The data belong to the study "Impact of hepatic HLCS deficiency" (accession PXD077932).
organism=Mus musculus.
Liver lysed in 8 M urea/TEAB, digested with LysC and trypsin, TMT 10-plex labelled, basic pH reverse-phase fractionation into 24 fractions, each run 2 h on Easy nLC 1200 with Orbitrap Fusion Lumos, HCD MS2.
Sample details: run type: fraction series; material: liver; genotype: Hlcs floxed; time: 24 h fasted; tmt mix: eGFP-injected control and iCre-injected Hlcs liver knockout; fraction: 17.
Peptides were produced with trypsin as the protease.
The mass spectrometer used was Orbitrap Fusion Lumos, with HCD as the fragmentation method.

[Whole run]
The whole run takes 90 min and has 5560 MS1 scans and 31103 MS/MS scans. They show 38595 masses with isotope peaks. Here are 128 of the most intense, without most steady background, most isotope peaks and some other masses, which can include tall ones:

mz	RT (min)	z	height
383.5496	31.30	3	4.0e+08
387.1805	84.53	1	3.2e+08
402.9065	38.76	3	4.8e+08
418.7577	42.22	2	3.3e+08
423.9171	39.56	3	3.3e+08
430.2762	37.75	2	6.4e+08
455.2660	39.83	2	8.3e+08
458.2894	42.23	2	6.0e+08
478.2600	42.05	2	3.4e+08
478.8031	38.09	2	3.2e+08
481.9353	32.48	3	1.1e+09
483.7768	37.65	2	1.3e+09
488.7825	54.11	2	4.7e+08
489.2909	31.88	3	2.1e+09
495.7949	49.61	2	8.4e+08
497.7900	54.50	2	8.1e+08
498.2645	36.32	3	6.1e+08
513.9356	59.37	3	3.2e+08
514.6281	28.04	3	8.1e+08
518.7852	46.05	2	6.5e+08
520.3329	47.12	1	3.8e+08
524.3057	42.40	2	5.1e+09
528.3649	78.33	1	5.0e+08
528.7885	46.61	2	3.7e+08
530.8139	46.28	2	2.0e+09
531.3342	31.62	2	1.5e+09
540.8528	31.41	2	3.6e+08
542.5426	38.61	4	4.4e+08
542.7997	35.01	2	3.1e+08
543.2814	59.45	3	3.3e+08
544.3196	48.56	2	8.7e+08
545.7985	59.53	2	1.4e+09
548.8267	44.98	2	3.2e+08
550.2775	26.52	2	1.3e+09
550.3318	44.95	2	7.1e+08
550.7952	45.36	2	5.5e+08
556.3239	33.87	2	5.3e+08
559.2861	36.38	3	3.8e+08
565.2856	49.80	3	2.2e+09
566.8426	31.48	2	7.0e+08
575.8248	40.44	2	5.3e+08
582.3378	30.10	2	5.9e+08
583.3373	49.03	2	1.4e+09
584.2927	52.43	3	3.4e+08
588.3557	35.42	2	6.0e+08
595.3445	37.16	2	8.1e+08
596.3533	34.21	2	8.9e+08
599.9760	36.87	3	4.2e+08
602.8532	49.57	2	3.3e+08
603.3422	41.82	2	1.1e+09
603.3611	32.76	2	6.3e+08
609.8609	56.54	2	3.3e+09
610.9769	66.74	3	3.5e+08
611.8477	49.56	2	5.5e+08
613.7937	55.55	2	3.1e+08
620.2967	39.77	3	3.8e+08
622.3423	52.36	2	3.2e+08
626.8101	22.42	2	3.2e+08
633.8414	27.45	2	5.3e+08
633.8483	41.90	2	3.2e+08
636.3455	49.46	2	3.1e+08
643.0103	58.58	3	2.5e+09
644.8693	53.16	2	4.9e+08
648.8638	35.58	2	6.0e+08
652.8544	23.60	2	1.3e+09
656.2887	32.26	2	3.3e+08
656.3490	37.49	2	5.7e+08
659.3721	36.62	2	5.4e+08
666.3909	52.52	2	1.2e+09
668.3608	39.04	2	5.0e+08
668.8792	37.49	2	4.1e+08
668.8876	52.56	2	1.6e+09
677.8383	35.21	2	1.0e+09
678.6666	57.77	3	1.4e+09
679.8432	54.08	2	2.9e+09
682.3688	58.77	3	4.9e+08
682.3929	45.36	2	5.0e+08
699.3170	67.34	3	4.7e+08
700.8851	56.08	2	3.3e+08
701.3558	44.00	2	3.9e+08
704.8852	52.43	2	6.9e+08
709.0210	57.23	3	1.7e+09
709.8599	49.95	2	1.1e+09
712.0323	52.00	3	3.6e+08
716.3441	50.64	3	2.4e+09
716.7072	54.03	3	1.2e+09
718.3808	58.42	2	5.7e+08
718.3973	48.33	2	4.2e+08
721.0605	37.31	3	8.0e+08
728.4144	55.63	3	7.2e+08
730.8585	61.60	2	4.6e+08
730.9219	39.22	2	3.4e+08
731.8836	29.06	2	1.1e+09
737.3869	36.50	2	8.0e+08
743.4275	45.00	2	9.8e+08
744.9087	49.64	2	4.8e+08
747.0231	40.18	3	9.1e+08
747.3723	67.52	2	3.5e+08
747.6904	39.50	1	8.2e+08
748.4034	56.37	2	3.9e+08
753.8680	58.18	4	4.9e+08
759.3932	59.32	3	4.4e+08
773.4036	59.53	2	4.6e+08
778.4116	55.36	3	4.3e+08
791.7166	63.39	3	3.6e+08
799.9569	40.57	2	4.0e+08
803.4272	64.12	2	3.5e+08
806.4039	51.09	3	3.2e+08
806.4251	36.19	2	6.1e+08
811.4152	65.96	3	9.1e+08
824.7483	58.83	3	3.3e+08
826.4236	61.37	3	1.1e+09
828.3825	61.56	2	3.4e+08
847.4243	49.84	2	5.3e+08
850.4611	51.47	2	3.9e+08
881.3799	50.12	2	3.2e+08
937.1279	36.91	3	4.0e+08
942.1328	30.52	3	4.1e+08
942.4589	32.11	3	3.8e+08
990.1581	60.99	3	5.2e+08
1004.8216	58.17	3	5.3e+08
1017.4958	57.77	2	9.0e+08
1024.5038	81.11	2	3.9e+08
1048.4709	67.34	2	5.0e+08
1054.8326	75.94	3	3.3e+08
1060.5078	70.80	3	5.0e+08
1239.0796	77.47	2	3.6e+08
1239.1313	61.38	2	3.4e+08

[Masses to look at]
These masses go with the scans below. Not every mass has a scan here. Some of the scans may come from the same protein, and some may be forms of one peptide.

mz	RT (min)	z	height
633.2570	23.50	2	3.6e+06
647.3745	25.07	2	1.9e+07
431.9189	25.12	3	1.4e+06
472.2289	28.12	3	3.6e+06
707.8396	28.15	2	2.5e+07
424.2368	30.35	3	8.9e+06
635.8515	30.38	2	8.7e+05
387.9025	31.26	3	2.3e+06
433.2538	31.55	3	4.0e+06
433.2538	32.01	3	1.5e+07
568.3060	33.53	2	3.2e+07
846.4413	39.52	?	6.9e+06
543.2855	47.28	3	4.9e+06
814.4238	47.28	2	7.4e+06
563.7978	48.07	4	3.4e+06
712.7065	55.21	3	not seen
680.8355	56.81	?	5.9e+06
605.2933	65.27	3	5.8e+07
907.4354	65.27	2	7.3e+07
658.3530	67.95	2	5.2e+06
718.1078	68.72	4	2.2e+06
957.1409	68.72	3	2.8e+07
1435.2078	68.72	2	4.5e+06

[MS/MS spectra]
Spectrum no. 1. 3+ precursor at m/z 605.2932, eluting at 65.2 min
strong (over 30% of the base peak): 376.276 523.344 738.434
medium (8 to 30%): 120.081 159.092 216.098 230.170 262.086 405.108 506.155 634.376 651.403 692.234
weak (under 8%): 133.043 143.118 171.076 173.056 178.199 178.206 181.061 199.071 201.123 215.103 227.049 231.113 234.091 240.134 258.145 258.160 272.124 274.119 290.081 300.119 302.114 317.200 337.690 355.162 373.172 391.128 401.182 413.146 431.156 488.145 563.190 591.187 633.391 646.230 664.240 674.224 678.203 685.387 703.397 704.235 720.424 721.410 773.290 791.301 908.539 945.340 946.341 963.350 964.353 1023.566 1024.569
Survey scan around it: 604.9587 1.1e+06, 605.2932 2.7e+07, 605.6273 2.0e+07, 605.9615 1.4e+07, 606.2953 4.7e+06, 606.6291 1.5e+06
First choice: TC[+57.0215]EDWVDGISQFK[+229.1629]
How sure: high, 99%
Peak annotations:
y1	376.276
y2	523.344
y3	651.403
y4	738.434
y6	908.539
y7	1023.566
b2	262.086
b3	391.128
b4	506.155
b5	692.234
b6	791.301
b8	963.350
y3-H2O	633.391
y3-NH3	634.376
y4-H2O	720.424
y4-NH3	721.410
b4-H2O	488.145
b5-H2O	674.224
b6-H2O	773.290
b8-H2O	945.340
a2	234.091
a5	664.240
int. DG	173.056
int. IS	201.123
int. VD	215.103
int. SQ	216.098
int. GIS-H2O	240.134
int. GIS	258.145
int. VDG	272.124
int. DW-CO	274.119
int. C[+57.0215]E	290.081
int. DW	302.114
int. DGIS	373.172
int. DWV	401.182
int. C[+57.0215]ED	405.108
int. EDW-H2O	413.146
int. EDW	431.156
int. C[+57.0215]EDW	591.187
imm(F)	120.081
imm(C(cam))	133.043
imm(W)	159.092
tag ion	230.170
b8-H2O isotope	946.341
y7 isotope	1024.569

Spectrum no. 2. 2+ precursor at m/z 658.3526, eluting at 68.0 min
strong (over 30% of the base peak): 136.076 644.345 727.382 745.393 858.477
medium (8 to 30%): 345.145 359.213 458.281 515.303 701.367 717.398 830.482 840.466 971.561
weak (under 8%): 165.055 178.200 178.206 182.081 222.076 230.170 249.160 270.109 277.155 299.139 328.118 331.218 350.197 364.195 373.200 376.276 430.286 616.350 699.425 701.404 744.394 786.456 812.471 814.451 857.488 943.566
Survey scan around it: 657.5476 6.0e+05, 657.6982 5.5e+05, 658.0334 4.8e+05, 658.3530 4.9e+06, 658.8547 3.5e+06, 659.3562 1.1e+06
First choice: [+229.1629]-EVGETLLYY
How sure: high, 99%
Peak annotations:
y1	182.081
y2	345.145
b1	359.213
b2	458.281
b3	515.303
b4	644.345
b5	745.393
b6	858.477
b7	971.561
b5-H2O	727.382
b6-H2O	840.466
a1	331.218
a2	430.286
a4	616.350
a5	717.398
a6	830.482
a7	943.566
int. LY-CO	249.160
int. LY	277.155
imm(Y)	136.076
tag ion	230.170

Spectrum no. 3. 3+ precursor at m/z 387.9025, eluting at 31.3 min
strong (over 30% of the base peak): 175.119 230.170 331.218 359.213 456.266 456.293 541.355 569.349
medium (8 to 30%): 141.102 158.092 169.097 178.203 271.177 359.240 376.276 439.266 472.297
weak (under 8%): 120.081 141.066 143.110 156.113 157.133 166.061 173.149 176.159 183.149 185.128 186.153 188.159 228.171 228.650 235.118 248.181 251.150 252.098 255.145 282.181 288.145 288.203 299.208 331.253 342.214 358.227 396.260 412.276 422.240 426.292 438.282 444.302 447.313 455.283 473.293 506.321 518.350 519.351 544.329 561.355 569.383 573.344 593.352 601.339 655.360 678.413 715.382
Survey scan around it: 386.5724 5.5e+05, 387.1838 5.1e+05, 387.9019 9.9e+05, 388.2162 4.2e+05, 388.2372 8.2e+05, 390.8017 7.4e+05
First choice: [+229.1629]-EPIHPALR
How sure: high, 99%
Peak annotations:
y1	175.119
y2	288.203
y3	359.240
y4	456.293
y4^2	228.650
y5	593.352
b1	359.213
b2	456.266
b3	569.349
y1-NH3	158.092
y2-NH3	271.177
y3-NH3	342.214
y4-H2O	438.282
y4-NH3	439.266
a1	331.218
a3	541.355
int. PA-CO	141.102
int. AL-CO	157.133
int. PA	169.097
int. AL	185.128
int. HP	235.118
int. IH	251.150
int. PAL	282.181
tag ion	230.170

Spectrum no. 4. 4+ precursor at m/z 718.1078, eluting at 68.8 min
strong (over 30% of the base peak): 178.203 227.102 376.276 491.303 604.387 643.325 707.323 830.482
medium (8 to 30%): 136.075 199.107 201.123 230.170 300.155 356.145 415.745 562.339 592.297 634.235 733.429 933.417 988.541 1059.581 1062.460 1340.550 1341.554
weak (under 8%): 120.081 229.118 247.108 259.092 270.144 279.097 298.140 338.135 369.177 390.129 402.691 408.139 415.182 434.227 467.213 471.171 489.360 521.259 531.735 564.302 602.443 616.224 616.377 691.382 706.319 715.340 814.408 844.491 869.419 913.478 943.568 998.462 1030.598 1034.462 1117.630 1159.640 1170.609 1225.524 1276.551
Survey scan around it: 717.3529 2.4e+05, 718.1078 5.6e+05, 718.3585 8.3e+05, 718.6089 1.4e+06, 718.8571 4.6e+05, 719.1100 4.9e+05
First choice: [+229.1629]-GM[+15.9949]SADPEEYDLADLSSLPEIDK[+229.1629]
How sure: high, 99%
Peak annotations:
y1	376.276
y2	491.303
y3	604.387
y4	733.429
y5	830.482
y5^2	415.745
y6	943.568
y7	1030.598
y8	1117.630
b2	434.227
b3	521.259
b4	592.297
b5	707.323
b7	933.417
b8	1062.460
b9	1225.524
b10	1340.550
b5-CH4SO	643.325
b7-CH4SO	869.419
b8-CH4SO	998.462
b10-CH4SO	1276.551
a4	564.302
a8	1034.462
int. PE-CO	199.107
int. LS	201.123
int. PE	227.102
int. DL	229.118
int. EE	259.092
int. YD	279.097
int. DLA	300.155
int. PEE-H2O	338.135
int. PEE	356.145
int. EYD-H2O	390.129
int. EYD	408.139
int. DLAD	415.182
int. DPEE	471.171
int. PEEYD	634.235
imm(Y)	136.075
tag ion	230.170
b10 isotope	1341.554

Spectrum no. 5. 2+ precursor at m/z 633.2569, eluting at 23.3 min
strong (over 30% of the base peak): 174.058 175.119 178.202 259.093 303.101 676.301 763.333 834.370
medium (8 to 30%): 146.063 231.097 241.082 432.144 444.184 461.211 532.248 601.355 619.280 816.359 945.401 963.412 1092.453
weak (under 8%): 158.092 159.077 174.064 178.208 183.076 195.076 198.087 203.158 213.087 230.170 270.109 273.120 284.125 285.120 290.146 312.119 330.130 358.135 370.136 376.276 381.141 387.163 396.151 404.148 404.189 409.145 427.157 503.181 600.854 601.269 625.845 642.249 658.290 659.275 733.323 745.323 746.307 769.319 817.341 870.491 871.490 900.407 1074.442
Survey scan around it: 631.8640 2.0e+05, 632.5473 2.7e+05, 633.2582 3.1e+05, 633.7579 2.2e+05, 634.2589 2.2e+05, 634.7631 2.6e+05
First choice: [+42.0106]-MEEASGSAGNDR
How sure: high, 99%
Peak annotations:
y1	175.119
y2	290.146
y3	404.189
y4	461.211
y5	532.248
y6	619.280
y7	676.301
y8	763.333
y9	834.370
y10	963.412
y11	1092.453
b1	174.058
b2	303.101
b3	432.144
b4	503.181
y1-NH3	158.092
y2-NH3	273.120
y3-NH3	387.163
y4-NH3	444.184
y6-H2O	601.269
y7-H2O	658.290
y7-NH3	659.275
y8-H2O	745.323
y8-NH3	746.307
y9-H2O	816.359
y9-NH3	817.341
y10-H2O	945.401
y11-H2O	1074.442
a1	146.063
a3	404.148
int. AS	159.077
int. EE-CO	231.097
int. EE-H2O	241.082
int. EE	259.093
int. EEA-H2O	312.119
int. EEA	330.130
int. AGND	358.135

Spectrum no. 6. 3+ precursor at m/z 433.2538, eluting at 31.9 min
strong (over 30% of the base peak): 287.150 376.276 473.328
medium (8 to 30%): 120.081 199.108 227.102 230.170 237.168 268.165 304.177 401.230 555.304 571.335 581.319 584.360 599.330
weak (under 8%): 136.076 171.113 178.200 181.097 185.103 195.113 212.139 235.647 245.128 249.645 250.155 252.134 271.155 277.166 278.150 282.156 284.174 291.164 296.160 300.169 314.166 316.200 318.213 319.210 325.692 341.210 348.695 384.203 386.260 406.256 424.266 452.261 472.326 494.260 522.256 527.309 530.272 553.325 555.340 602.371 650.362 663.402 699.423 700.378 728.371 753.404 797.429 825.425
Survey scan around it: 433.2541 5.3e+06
First choice: FRPPTPEPK[+229.1629]
How sure: high, 99%
Peak annotations:
y1	376.276
y2	473.328
y2^2	237.168
y3	602.371
y4	699.423
b2	304.177
b3	401.230
b4^2	249.645
b5	599.330
b5^2	300.169
b6^2	348.695
b7	825.425
y3-H2O	584.360
y4-H2O^2	341.210
b2-NH3	287.150
b3-NH3	384.203
b5-H2O	581.319
b5-H2O^2	291.164
a5	571.335
a7	797.429
int. PT-CO	171.113
int. PT-H2O	181.097
int. PP	195.113
int. PT	199.108
int. PE	227.102
int. PPT-H2O	278.150
int. PPT	296.160
int. RPPT	452.261
int. PPTPE	522.256
imm(F)	120.081
tag ion	230.170

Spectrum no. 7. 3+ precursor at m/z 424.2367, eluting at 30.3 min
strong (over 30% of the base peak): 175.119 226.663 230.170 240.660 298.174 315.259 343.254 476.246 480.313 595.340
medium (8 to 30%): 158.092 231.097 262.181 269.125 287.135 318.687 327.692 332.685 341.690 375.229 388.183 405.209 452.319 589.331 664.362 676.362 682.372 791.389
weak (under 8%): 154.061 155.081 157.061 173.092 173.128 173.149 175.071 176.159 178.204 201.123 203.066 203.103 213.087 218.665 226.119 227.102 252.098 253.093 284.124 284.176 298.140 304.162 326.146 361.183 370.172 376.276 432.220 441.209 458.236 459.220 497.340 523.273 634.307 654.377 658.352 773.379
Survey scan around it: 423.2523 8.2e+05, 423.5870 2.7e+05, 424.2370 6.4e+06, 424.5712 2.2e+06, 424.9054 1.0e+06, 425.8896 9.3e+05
First choice: [+229.1629]-LHDSLATER
How sure: high, 99%
Peak annotations:
y1	175.119
y2	304.162
y3	405.209
y4	476.246
y5	589.331
y6	676.362
y7	791.389
b1	343.254
b2	480.313
b2^2	240.660
b3	595.340
b3^2	298.174
b4	682.372
b4^2	341.690
y1-NH3	158.092
y2-NH3	287.135
y3-NH3	388.183
y4-H2O	458.236
y4-NH3	459.220
y6-H2O	658.352
y7-H2O	773.379
b4-H2O	664.362
b4-H2O^2	332.685
a1	315.259
a2	452.319
a4	654.377
int. AT-H2O	155.081
int. AT	173.092
int. SL-CO	173.128
int. DS-CO	175.071
int. SL	201.123
int. DS	203.066
int. TE-CO	203.103
int. TE-H2O	213.087
int. TE	231.097
int. HD	253.093
tag ion	230.170

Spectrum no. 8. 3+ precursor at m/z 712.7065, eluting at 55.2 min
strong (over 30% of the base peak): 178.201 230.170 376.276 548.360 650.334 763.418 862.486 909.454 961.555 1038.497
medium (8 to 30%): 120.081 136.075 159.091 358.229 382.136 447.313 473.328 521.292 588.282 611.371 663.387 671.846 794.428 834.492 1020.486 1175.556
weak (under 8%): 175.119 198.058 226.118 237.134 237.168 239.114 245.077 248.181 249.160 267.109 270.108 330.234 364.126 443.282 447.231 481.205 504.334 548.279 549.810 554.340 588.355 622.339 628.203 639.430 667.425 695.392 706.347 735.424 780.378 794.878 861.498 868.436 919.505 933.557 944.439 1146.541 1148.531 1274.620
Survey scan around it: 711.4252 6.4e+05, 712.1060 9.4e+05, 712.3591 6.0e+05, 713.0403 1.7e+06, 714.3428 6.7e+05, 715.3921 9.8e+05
First choice: [+229.1629]-QYELVVHEDMDTAK[+229.1629]
How sure: high, 99%
Peak annotations:
y1	376.276
y2	447.313
y3	548.360
y4	663.387
y5	794.428
y6	909.454
y7	1038.497
y8	1175.556
y8^2	588.282
y9	1274.620
b1	358.229
b2	521.292
b3	650.334
b4	763.418
b5	862.486
b6	961.555
b7^2	549.810
b9^2	671.846
b11^2	794.878
y7-H2O	1020.486
a1	330.234
a3	622.339
a4	735.424
a5	834.492
a6	933.557
int. VH	237.134
int. HE-CO	239.114
int. ED	245.077
int. HE	267.109
int. HED-H2O	364.126
int. HED	382.136
int. VHED	481.205
imm(Y)	136.075
tag ion	230.170

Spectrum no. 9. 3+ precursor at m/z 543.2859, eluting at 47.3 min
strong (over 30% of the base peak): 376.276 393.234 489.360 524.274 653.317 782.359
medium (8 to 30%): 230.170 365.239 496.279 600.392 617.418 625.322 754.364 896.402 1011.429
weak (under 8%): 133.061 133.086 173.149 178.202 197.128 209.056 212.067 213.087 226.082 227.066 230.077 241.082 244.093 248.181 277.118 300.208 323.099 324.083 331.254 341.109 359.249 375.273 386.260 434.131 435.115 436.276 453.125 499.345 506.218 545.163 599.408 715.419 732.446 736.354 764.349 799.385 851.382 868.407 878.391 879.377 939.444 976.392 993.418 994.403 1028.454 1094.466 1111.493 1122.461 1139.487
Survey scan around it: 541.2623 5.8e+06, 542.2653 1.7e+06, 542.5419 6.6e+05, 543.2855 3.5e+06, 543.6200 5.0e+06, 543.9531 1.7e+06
First choice: [+229.1629]-YMEENDQLK[+229.1629]
How sure: high, 99%
Peak annotations:
y1	376.276
y2	489.360
y3	617.418
y4	732.446
b1	393.234
b2	524.274
b3	653.317
b4	782.359
b5	896.402
b6	1011.429
b7	1139.487
y1-NH3	359.249
y3-H2O	599.408
y3-NH3	600.392
y4-NH3	715.419
b4-H2O	764.349
b5-H2O	878.391
b5-NH3	879.377
b6-H2O	993.418
b6-NH3	994.403
b7-NH3	1122.461
a1	365.239
a2	496.279
a3	625.322
a4	754.364
a5	868.407
a7	1111.493
int. EN-H2O	226.082
int. ND	230.077
int. EN	244.093
tag ion	230.170

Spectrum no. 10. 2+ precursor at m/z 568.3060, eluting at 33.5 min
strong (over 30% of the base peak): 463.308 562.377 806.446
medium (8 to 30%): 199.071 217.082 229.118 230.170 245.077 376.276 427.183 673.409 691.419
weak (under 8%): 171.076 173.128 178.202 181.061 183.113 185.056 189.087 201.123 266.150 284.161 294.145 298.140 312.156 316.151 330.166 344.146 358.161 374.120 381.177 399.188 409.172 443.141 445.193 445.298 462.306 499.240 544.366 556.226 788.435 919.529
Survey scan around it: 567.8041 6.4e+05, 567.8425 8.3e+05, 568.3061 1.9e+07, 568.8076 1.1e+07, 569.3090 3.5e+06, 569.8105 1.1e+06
First choice: ESLDEVSK[+229.1629]
How sure: high, 99%
Peak annotations:
y1	376.276
y2	463.308
y3	562.377
y4	691.419
y5	806.446
y6	919.529
b2	217.082
b3	330.166
b4	445.193
y2-H2O	445.298
y3-H2O	544.366
y4-H2O	673.409
y5-H2O	788.435
b2-H2O	199.071
b3-H2O	312.156
b4-H2O	427.183
b5-H2O	556.226
a2	189.087
int. SL-CO	173.128
int. SL-H2O	183.113
int. SL	201.123
int. LD	229.118
int. DE	245.077
int. SLD-H2O	298.140
int. SLD	316.151
int. DEV	344.146
int. LDE	358.161
tag ion	230.170

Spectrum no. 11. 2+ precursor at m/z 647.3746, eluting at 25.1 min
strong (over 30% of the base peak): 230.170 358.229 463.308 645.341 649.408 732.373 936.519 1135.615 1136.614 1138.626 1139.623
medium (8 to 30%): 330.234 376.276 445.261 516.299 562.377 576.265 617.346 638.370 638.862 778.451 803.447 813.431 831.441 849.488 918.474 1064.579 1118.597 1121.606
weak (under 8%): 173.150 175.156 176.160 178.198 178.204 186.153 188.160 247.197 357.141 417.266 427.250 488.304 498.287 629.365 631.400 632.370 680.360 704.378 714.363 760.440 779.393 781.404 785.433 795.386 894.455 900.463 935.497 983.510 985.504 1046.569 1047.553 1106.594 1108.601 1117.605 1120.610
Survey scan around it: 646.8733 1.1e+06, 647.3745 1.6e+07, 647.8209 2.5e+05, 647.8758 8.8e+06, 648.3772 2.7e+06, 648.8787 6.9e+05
First choice: [+229.1629]-QSAESVSK[+229.1629]
How sure: high, 99%
Peak annotations:
y1	376.276
y2	463.308
y3	562.377
y4	649.408
y5	778.451
y6	849.488
y7	936.519
b1	358.229
b2	445.261
b3	516.299
b4	645.341
b5	732.373
b6	831.441
b7	918.474
y4-H2O	631.400
y5-H2O	760.440
b2-H2O	427.250
b3-H2O	498.287
b5-H2O	714.363
b6-H2O	813.431
b7-H2O	900.463
a1	330.234
a2	417.266
a3	488.304
a4	617.346
a5	704.378
a6	803.447
prec-H2O^2	638.370
prec-NH3^2	638.862
tag ion	230.170

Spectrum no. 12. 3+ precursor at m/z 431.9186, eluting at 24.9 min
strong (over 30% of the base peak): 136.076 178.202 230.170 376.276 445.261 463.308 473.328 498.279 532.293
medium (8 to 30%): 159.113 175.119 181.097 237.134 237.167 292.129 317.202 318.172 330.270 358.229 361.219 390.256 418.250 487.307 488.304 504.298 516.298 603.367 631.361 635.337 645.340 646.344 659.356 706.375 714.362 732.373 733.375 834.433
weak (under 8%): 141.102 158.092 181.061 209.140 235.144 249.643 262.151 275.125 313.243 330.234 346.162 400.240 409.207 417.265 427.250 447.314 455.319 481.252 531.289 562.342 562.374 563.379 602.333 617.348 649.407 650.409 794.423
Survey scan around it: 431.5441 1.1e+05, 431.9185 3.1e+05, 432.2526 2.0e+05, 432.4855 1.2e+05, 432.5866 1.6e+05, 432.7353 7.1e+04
Same neutral mass as scan 11, at another charge and at about the same time. Recurring here: scan 11's b2, b3, b4, b5, y1, y2, y3 and y4.
First choice: [+229.1629]-QSAESVSK[+229.1629]
How sure: high, 99%
Peak annotations:
y1	376.276
y2	463.308
y3	562.374
y4	649.407
b1	358.229
b2	445.261
b3	516.298
b4	645.340
b5	732.373
b2-H2O	427.250
b5-H2O	714.362
a1	330.234
a2	417.265
a3	488.304
a4	617.348
tag ion	230.170
Likely interfering peptide: [+229.1629]-STNVVYQAHHVSR, 4+, precursor 432.49. Ions: y1 175.119, y2 262.151, y3 361.219, b2 418.250, y4 498.279, b3 532.293, b4 631.361, y5 635.337, y6 706.375, y7 834.433

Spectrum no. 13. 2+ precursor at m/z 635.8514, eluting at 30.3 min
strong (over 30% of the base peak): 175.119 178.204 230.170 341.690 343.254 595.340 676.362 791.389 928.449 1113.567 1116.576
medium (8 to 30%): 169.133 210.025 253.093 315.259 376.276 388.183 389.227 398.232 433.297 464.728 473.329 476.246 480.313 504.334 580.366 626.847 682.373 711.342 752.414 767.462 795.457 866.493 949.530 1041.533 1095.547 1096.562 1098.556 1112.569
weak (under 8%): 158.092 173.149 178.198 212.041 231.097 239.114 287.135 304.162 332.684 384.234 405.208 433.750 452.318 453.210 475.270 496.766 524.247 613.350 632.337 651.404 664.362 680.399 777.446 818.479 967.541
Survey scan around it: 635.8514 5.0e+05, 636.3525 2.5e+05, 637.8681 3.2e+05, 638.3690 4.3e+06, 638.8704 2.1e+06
Same neutral mass as scan 7, at another charge and at about the same time. The peaks in common include scan 7's b4, b4^2, y1, y2, y3, y4, y6 and y7.
First choice: [+229.1629]-LHDSLATER
How sure: high, 99%
Peak annotations:
y1	175.119
y2	304.162
y3	405.208
y4	476.246
y6	676.362
y7	791.389
y8	928.449
y8^2	464.728
b1	343.254
b2	480.313
b3	595.340
b4	682.373
b4^2	341.690
b5	795.457
b5^2	398.232
b6	866.493
b6^2	433.750
b7	967.541
y1-NH3	158.092
y2-NH3	287.135
y3-NH3	388.183
b4-H2O	664.362
b4-H2O^2	332.684
b5-H2O	777.446
b5-H2O^2	389.227
b7-H2O	949.530
b7-H2O^2	475.270
a1	315.259
a2	452.318
a5	767.462
prec-H2O^2	626.847
int. TE	231.097
int. HD	253.093
int. HDSL	453.210
tag ion	230.170

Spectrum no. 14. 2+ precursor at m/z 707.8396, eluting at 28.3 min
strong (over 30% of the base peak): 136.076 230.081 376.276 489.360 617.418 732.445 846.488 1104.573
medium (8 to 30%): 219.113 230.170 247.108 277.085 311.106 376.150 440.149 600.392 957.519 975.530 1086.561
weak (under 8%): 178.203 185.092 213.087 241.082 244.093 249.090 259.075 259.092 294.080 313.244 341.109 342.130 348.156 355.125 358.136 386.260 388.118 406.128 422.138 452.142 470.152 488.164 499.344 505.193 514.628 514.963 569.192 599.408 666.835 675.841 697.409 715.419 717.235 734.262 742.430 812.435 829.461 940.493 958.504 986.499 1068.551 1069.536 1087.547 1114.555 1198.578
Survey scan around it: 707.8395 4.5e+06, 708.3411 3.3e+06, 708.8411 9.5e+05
Against scan 9, this peptide measures about 213.17 Da lighter. Recurring here: that scan's y1, y2, y3 and y4. Moved by the same mass: that scan's b2 to 311.106, b3 to 440.149, b4 to 569.192.
First choice: YM[+15.9949]EENDQLK[+229.1629]
How sure: high, 99%
Peak annotations:
y1	376.276
y2	489.360
y3	617.418
y4	732.445
y5	846.488
y6	975.530
y7	1104.573
b2	311.106
b3	440.149
b4	569.192
y3-H2O	599.408
y3-NH3	600.392
y4-NH3	715.419
y5-NH3	829.461
y6-H2O	957.519
y6-NH3	958.504
y7-H2O	1086.561
y7-NH3	1087.547
b2-CH4SO	247.108
b3-CH4SO	376.150
b3-H2O	422.138
b4-CH4SO	505.193
b6-CH4SO	734.262
prec-CH4SO^2	675.841
int. EE-H2O	241.082
int. EN	244.093
int. M[+15.9949]E-CO	249.090
int. M[+15.9949]E-H2O	259.075
int. EE	259.092
int. M[+15.9949]E	277.085
int. NDQ	358.136
int. M[+15.9949]EE-H2O	388.118
int. M[+15.9949]EE	406.128
int. EEND	488.164
imm(Y)	136.076
tag ion	230.170

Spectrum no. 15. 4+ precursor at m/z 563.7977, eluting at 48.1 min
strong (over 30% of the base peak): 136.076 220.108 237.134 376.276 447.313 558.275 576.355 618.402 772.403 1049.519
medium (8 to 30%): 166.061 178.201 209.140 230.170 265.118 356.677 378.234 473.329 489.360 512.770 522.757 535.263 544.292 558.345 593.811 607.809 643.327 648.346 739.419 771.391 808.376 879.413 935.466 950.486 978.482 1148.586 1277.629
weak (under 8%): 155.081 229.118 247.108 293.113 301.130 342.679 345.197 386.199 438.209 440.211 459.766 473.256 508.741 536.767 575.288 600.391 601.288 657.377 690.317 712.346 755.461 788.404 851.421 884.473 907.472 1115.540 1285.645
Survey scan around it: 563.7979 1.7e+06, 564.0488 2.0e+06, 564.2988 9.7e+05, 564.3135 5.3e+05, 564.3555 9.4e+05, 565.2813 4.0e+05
First choice: VHPNSVHIC[+57.0215]AVAVEYEAK[+229.1629]
How sure: high, 99%
Peak annotations:
y1	376.276
y2	447.313
y3	576.355
y4	739.419
b2	237.134
b5	535.263
b7	771.391
b7^2	386.199
b8	884.473
b9^2	522.757
b10	1115.540
b10^2	558.275
b11^2	607.809
b12	1285.645
b12^2	643.327
y3-H2O	558.345
a2	209.140
int. VE	229.118
int. EY-CO	265.118
int. EY	293.113
int. NSVH	438.209
int. PNSVHI	648.346
imm(Y)	136.076
tag ion	230.170

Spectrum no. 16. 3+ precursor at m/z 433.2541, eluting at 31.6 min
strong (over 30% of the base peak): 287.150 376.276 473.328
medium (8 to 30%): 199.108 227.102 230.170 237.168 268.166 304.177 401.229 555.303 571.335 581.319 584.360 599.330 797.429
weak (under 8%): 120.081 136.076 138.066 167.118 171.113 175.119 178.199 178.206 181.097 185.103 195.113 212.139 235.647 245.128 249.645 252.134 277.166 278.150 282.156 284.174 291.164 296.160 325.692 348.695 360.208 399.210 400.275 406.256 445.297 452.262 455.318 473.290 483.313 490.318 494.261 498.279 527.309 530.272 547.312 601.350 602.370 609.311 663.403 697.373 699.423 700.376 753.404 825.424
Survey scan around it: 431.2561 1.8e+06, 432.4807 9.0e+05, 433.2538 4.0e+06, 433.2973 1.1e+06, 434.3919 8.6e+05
The same precursor as scan 6 and at about the same time. The peaks in common include that scan's b5, b6^2, b7, y1, y2, y2^2, y3 and y4.
First choice: FRPPTPEPK[+229.1629]
How sure: high, 99%
Peak annotations:
y1	376.276
y2	473.328
y2^2	237.168
y3	602.370
y4	699.423
b2	304.177
b3	401.229
b4	498.279
b4^2	249.645
b5	599.330
b6^2	348.695
b7	825.424
y2-H2O	455.318
y3-H2O	584.360
b2-NH3	287.150
b5-H2O	581.319
b5-H2O^2	291.164
a5	571.335
a7	797.429
int. PP-CO	167.118
int. PT-CO	171.113
int. PT-H2O	181.097
int. PP	195.113
int. PT	199.108
int. PE	227.102
int. PPT-H2O	278.150
int. PPT	296.160
int. RPPT	452.262
imm(F)	120.081
tag ion	230.170

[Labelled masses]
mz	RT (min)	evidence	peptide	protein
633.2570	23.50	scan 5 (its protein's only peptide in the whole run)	[+42.0106]-MEEASGSAGNDR	Vamp8 (rests on one peptide)
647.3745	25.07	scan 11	[+229.1629]-QSAESVSK[+229.1629]	Timm44
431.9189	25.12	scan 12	[+229.1629]-QSAESVSK[+229.1629]	Timm44
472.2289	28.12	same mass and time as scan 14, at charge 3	YM[+15.9949]EENDQLK[+229.1629]	Bcap31
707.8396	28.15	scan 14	YM[+15.9949]EENDQLK[+229.1629]	Bcap31
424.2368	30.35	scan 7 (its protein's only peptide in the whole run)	[+229.1629]-LHDSLATER	Spcs2 (rests on one peptide)
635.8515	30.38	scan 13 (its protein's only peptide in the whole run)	[+229.1629]-LHDSLATER	Spcs2 (rests on one peptide)
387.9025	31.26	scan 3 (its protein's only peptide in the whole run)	[+229.1629]-EPIHPALR	Sigirr (rests on one peptide)
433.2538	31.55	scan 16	FRPPTPEPK[+229.1629]	Mrpl45
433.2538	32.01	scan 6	FRPPTPEPK[+229.1629]	Mrpl45
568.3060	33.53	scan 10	ESLDEVSK[+229.1629]	Timm44
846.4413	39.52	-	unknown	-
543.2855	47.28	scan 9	[+229.1629]-YMEENDQLK[+229.1629]	Bcap31
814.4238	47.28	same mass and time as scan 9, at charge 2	[+229.1629]-YMEENDQLK[+229.1629]	Bcap31
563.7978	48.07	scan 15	VHPNSVHIC[+57.0215]AVAVEYEAK[+229.1629]	Por
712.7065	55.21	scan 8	[+229.1629]-QYELVVHEDMDTAK[+229.1629]	Por
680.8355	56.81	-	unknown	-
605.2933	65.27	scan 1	TC[+57.0215]EDWVDGISQFK[+229.1629]	Bphl
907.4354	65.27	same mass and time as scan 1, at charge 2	TC[+57.0215]EDWVDGISQFK[+229.1629]	Bphl
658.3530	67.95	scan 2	[+229.1629]-EVGETLLYY	Por
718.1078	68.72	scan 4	[+229.1629]-GM[+15.9949]SADPEEYDLADLSSLPEIDK[+229.1629]	Por
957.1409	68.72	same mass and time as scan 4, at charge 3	[+229.1629]-GM[+15.9949]SADPEEYDLADLSSLPEIDK[+229.1629]	Por
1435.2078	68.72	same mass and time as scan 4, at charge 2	[+229.1629]-GM[+15.9949]SADPEEYDLADLSSLPEIDK[+229.1629]	Por

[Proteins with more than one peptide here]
- Scans 2, 4, 8 and 15: 4 peptides of NADPH--cytochrome P450 reductase (Por, P37040). These scans cover residues 109-130, 244-257, 464-481 and 556-564 of its 678 residues.
- Scans 10, 11 and 12: 2 peptides of Mitochondrial import inner membrane translocase subunit TIM44 (Timm44, O35857). These scans cover residues 131-138 and 158-165 of its 452 residues.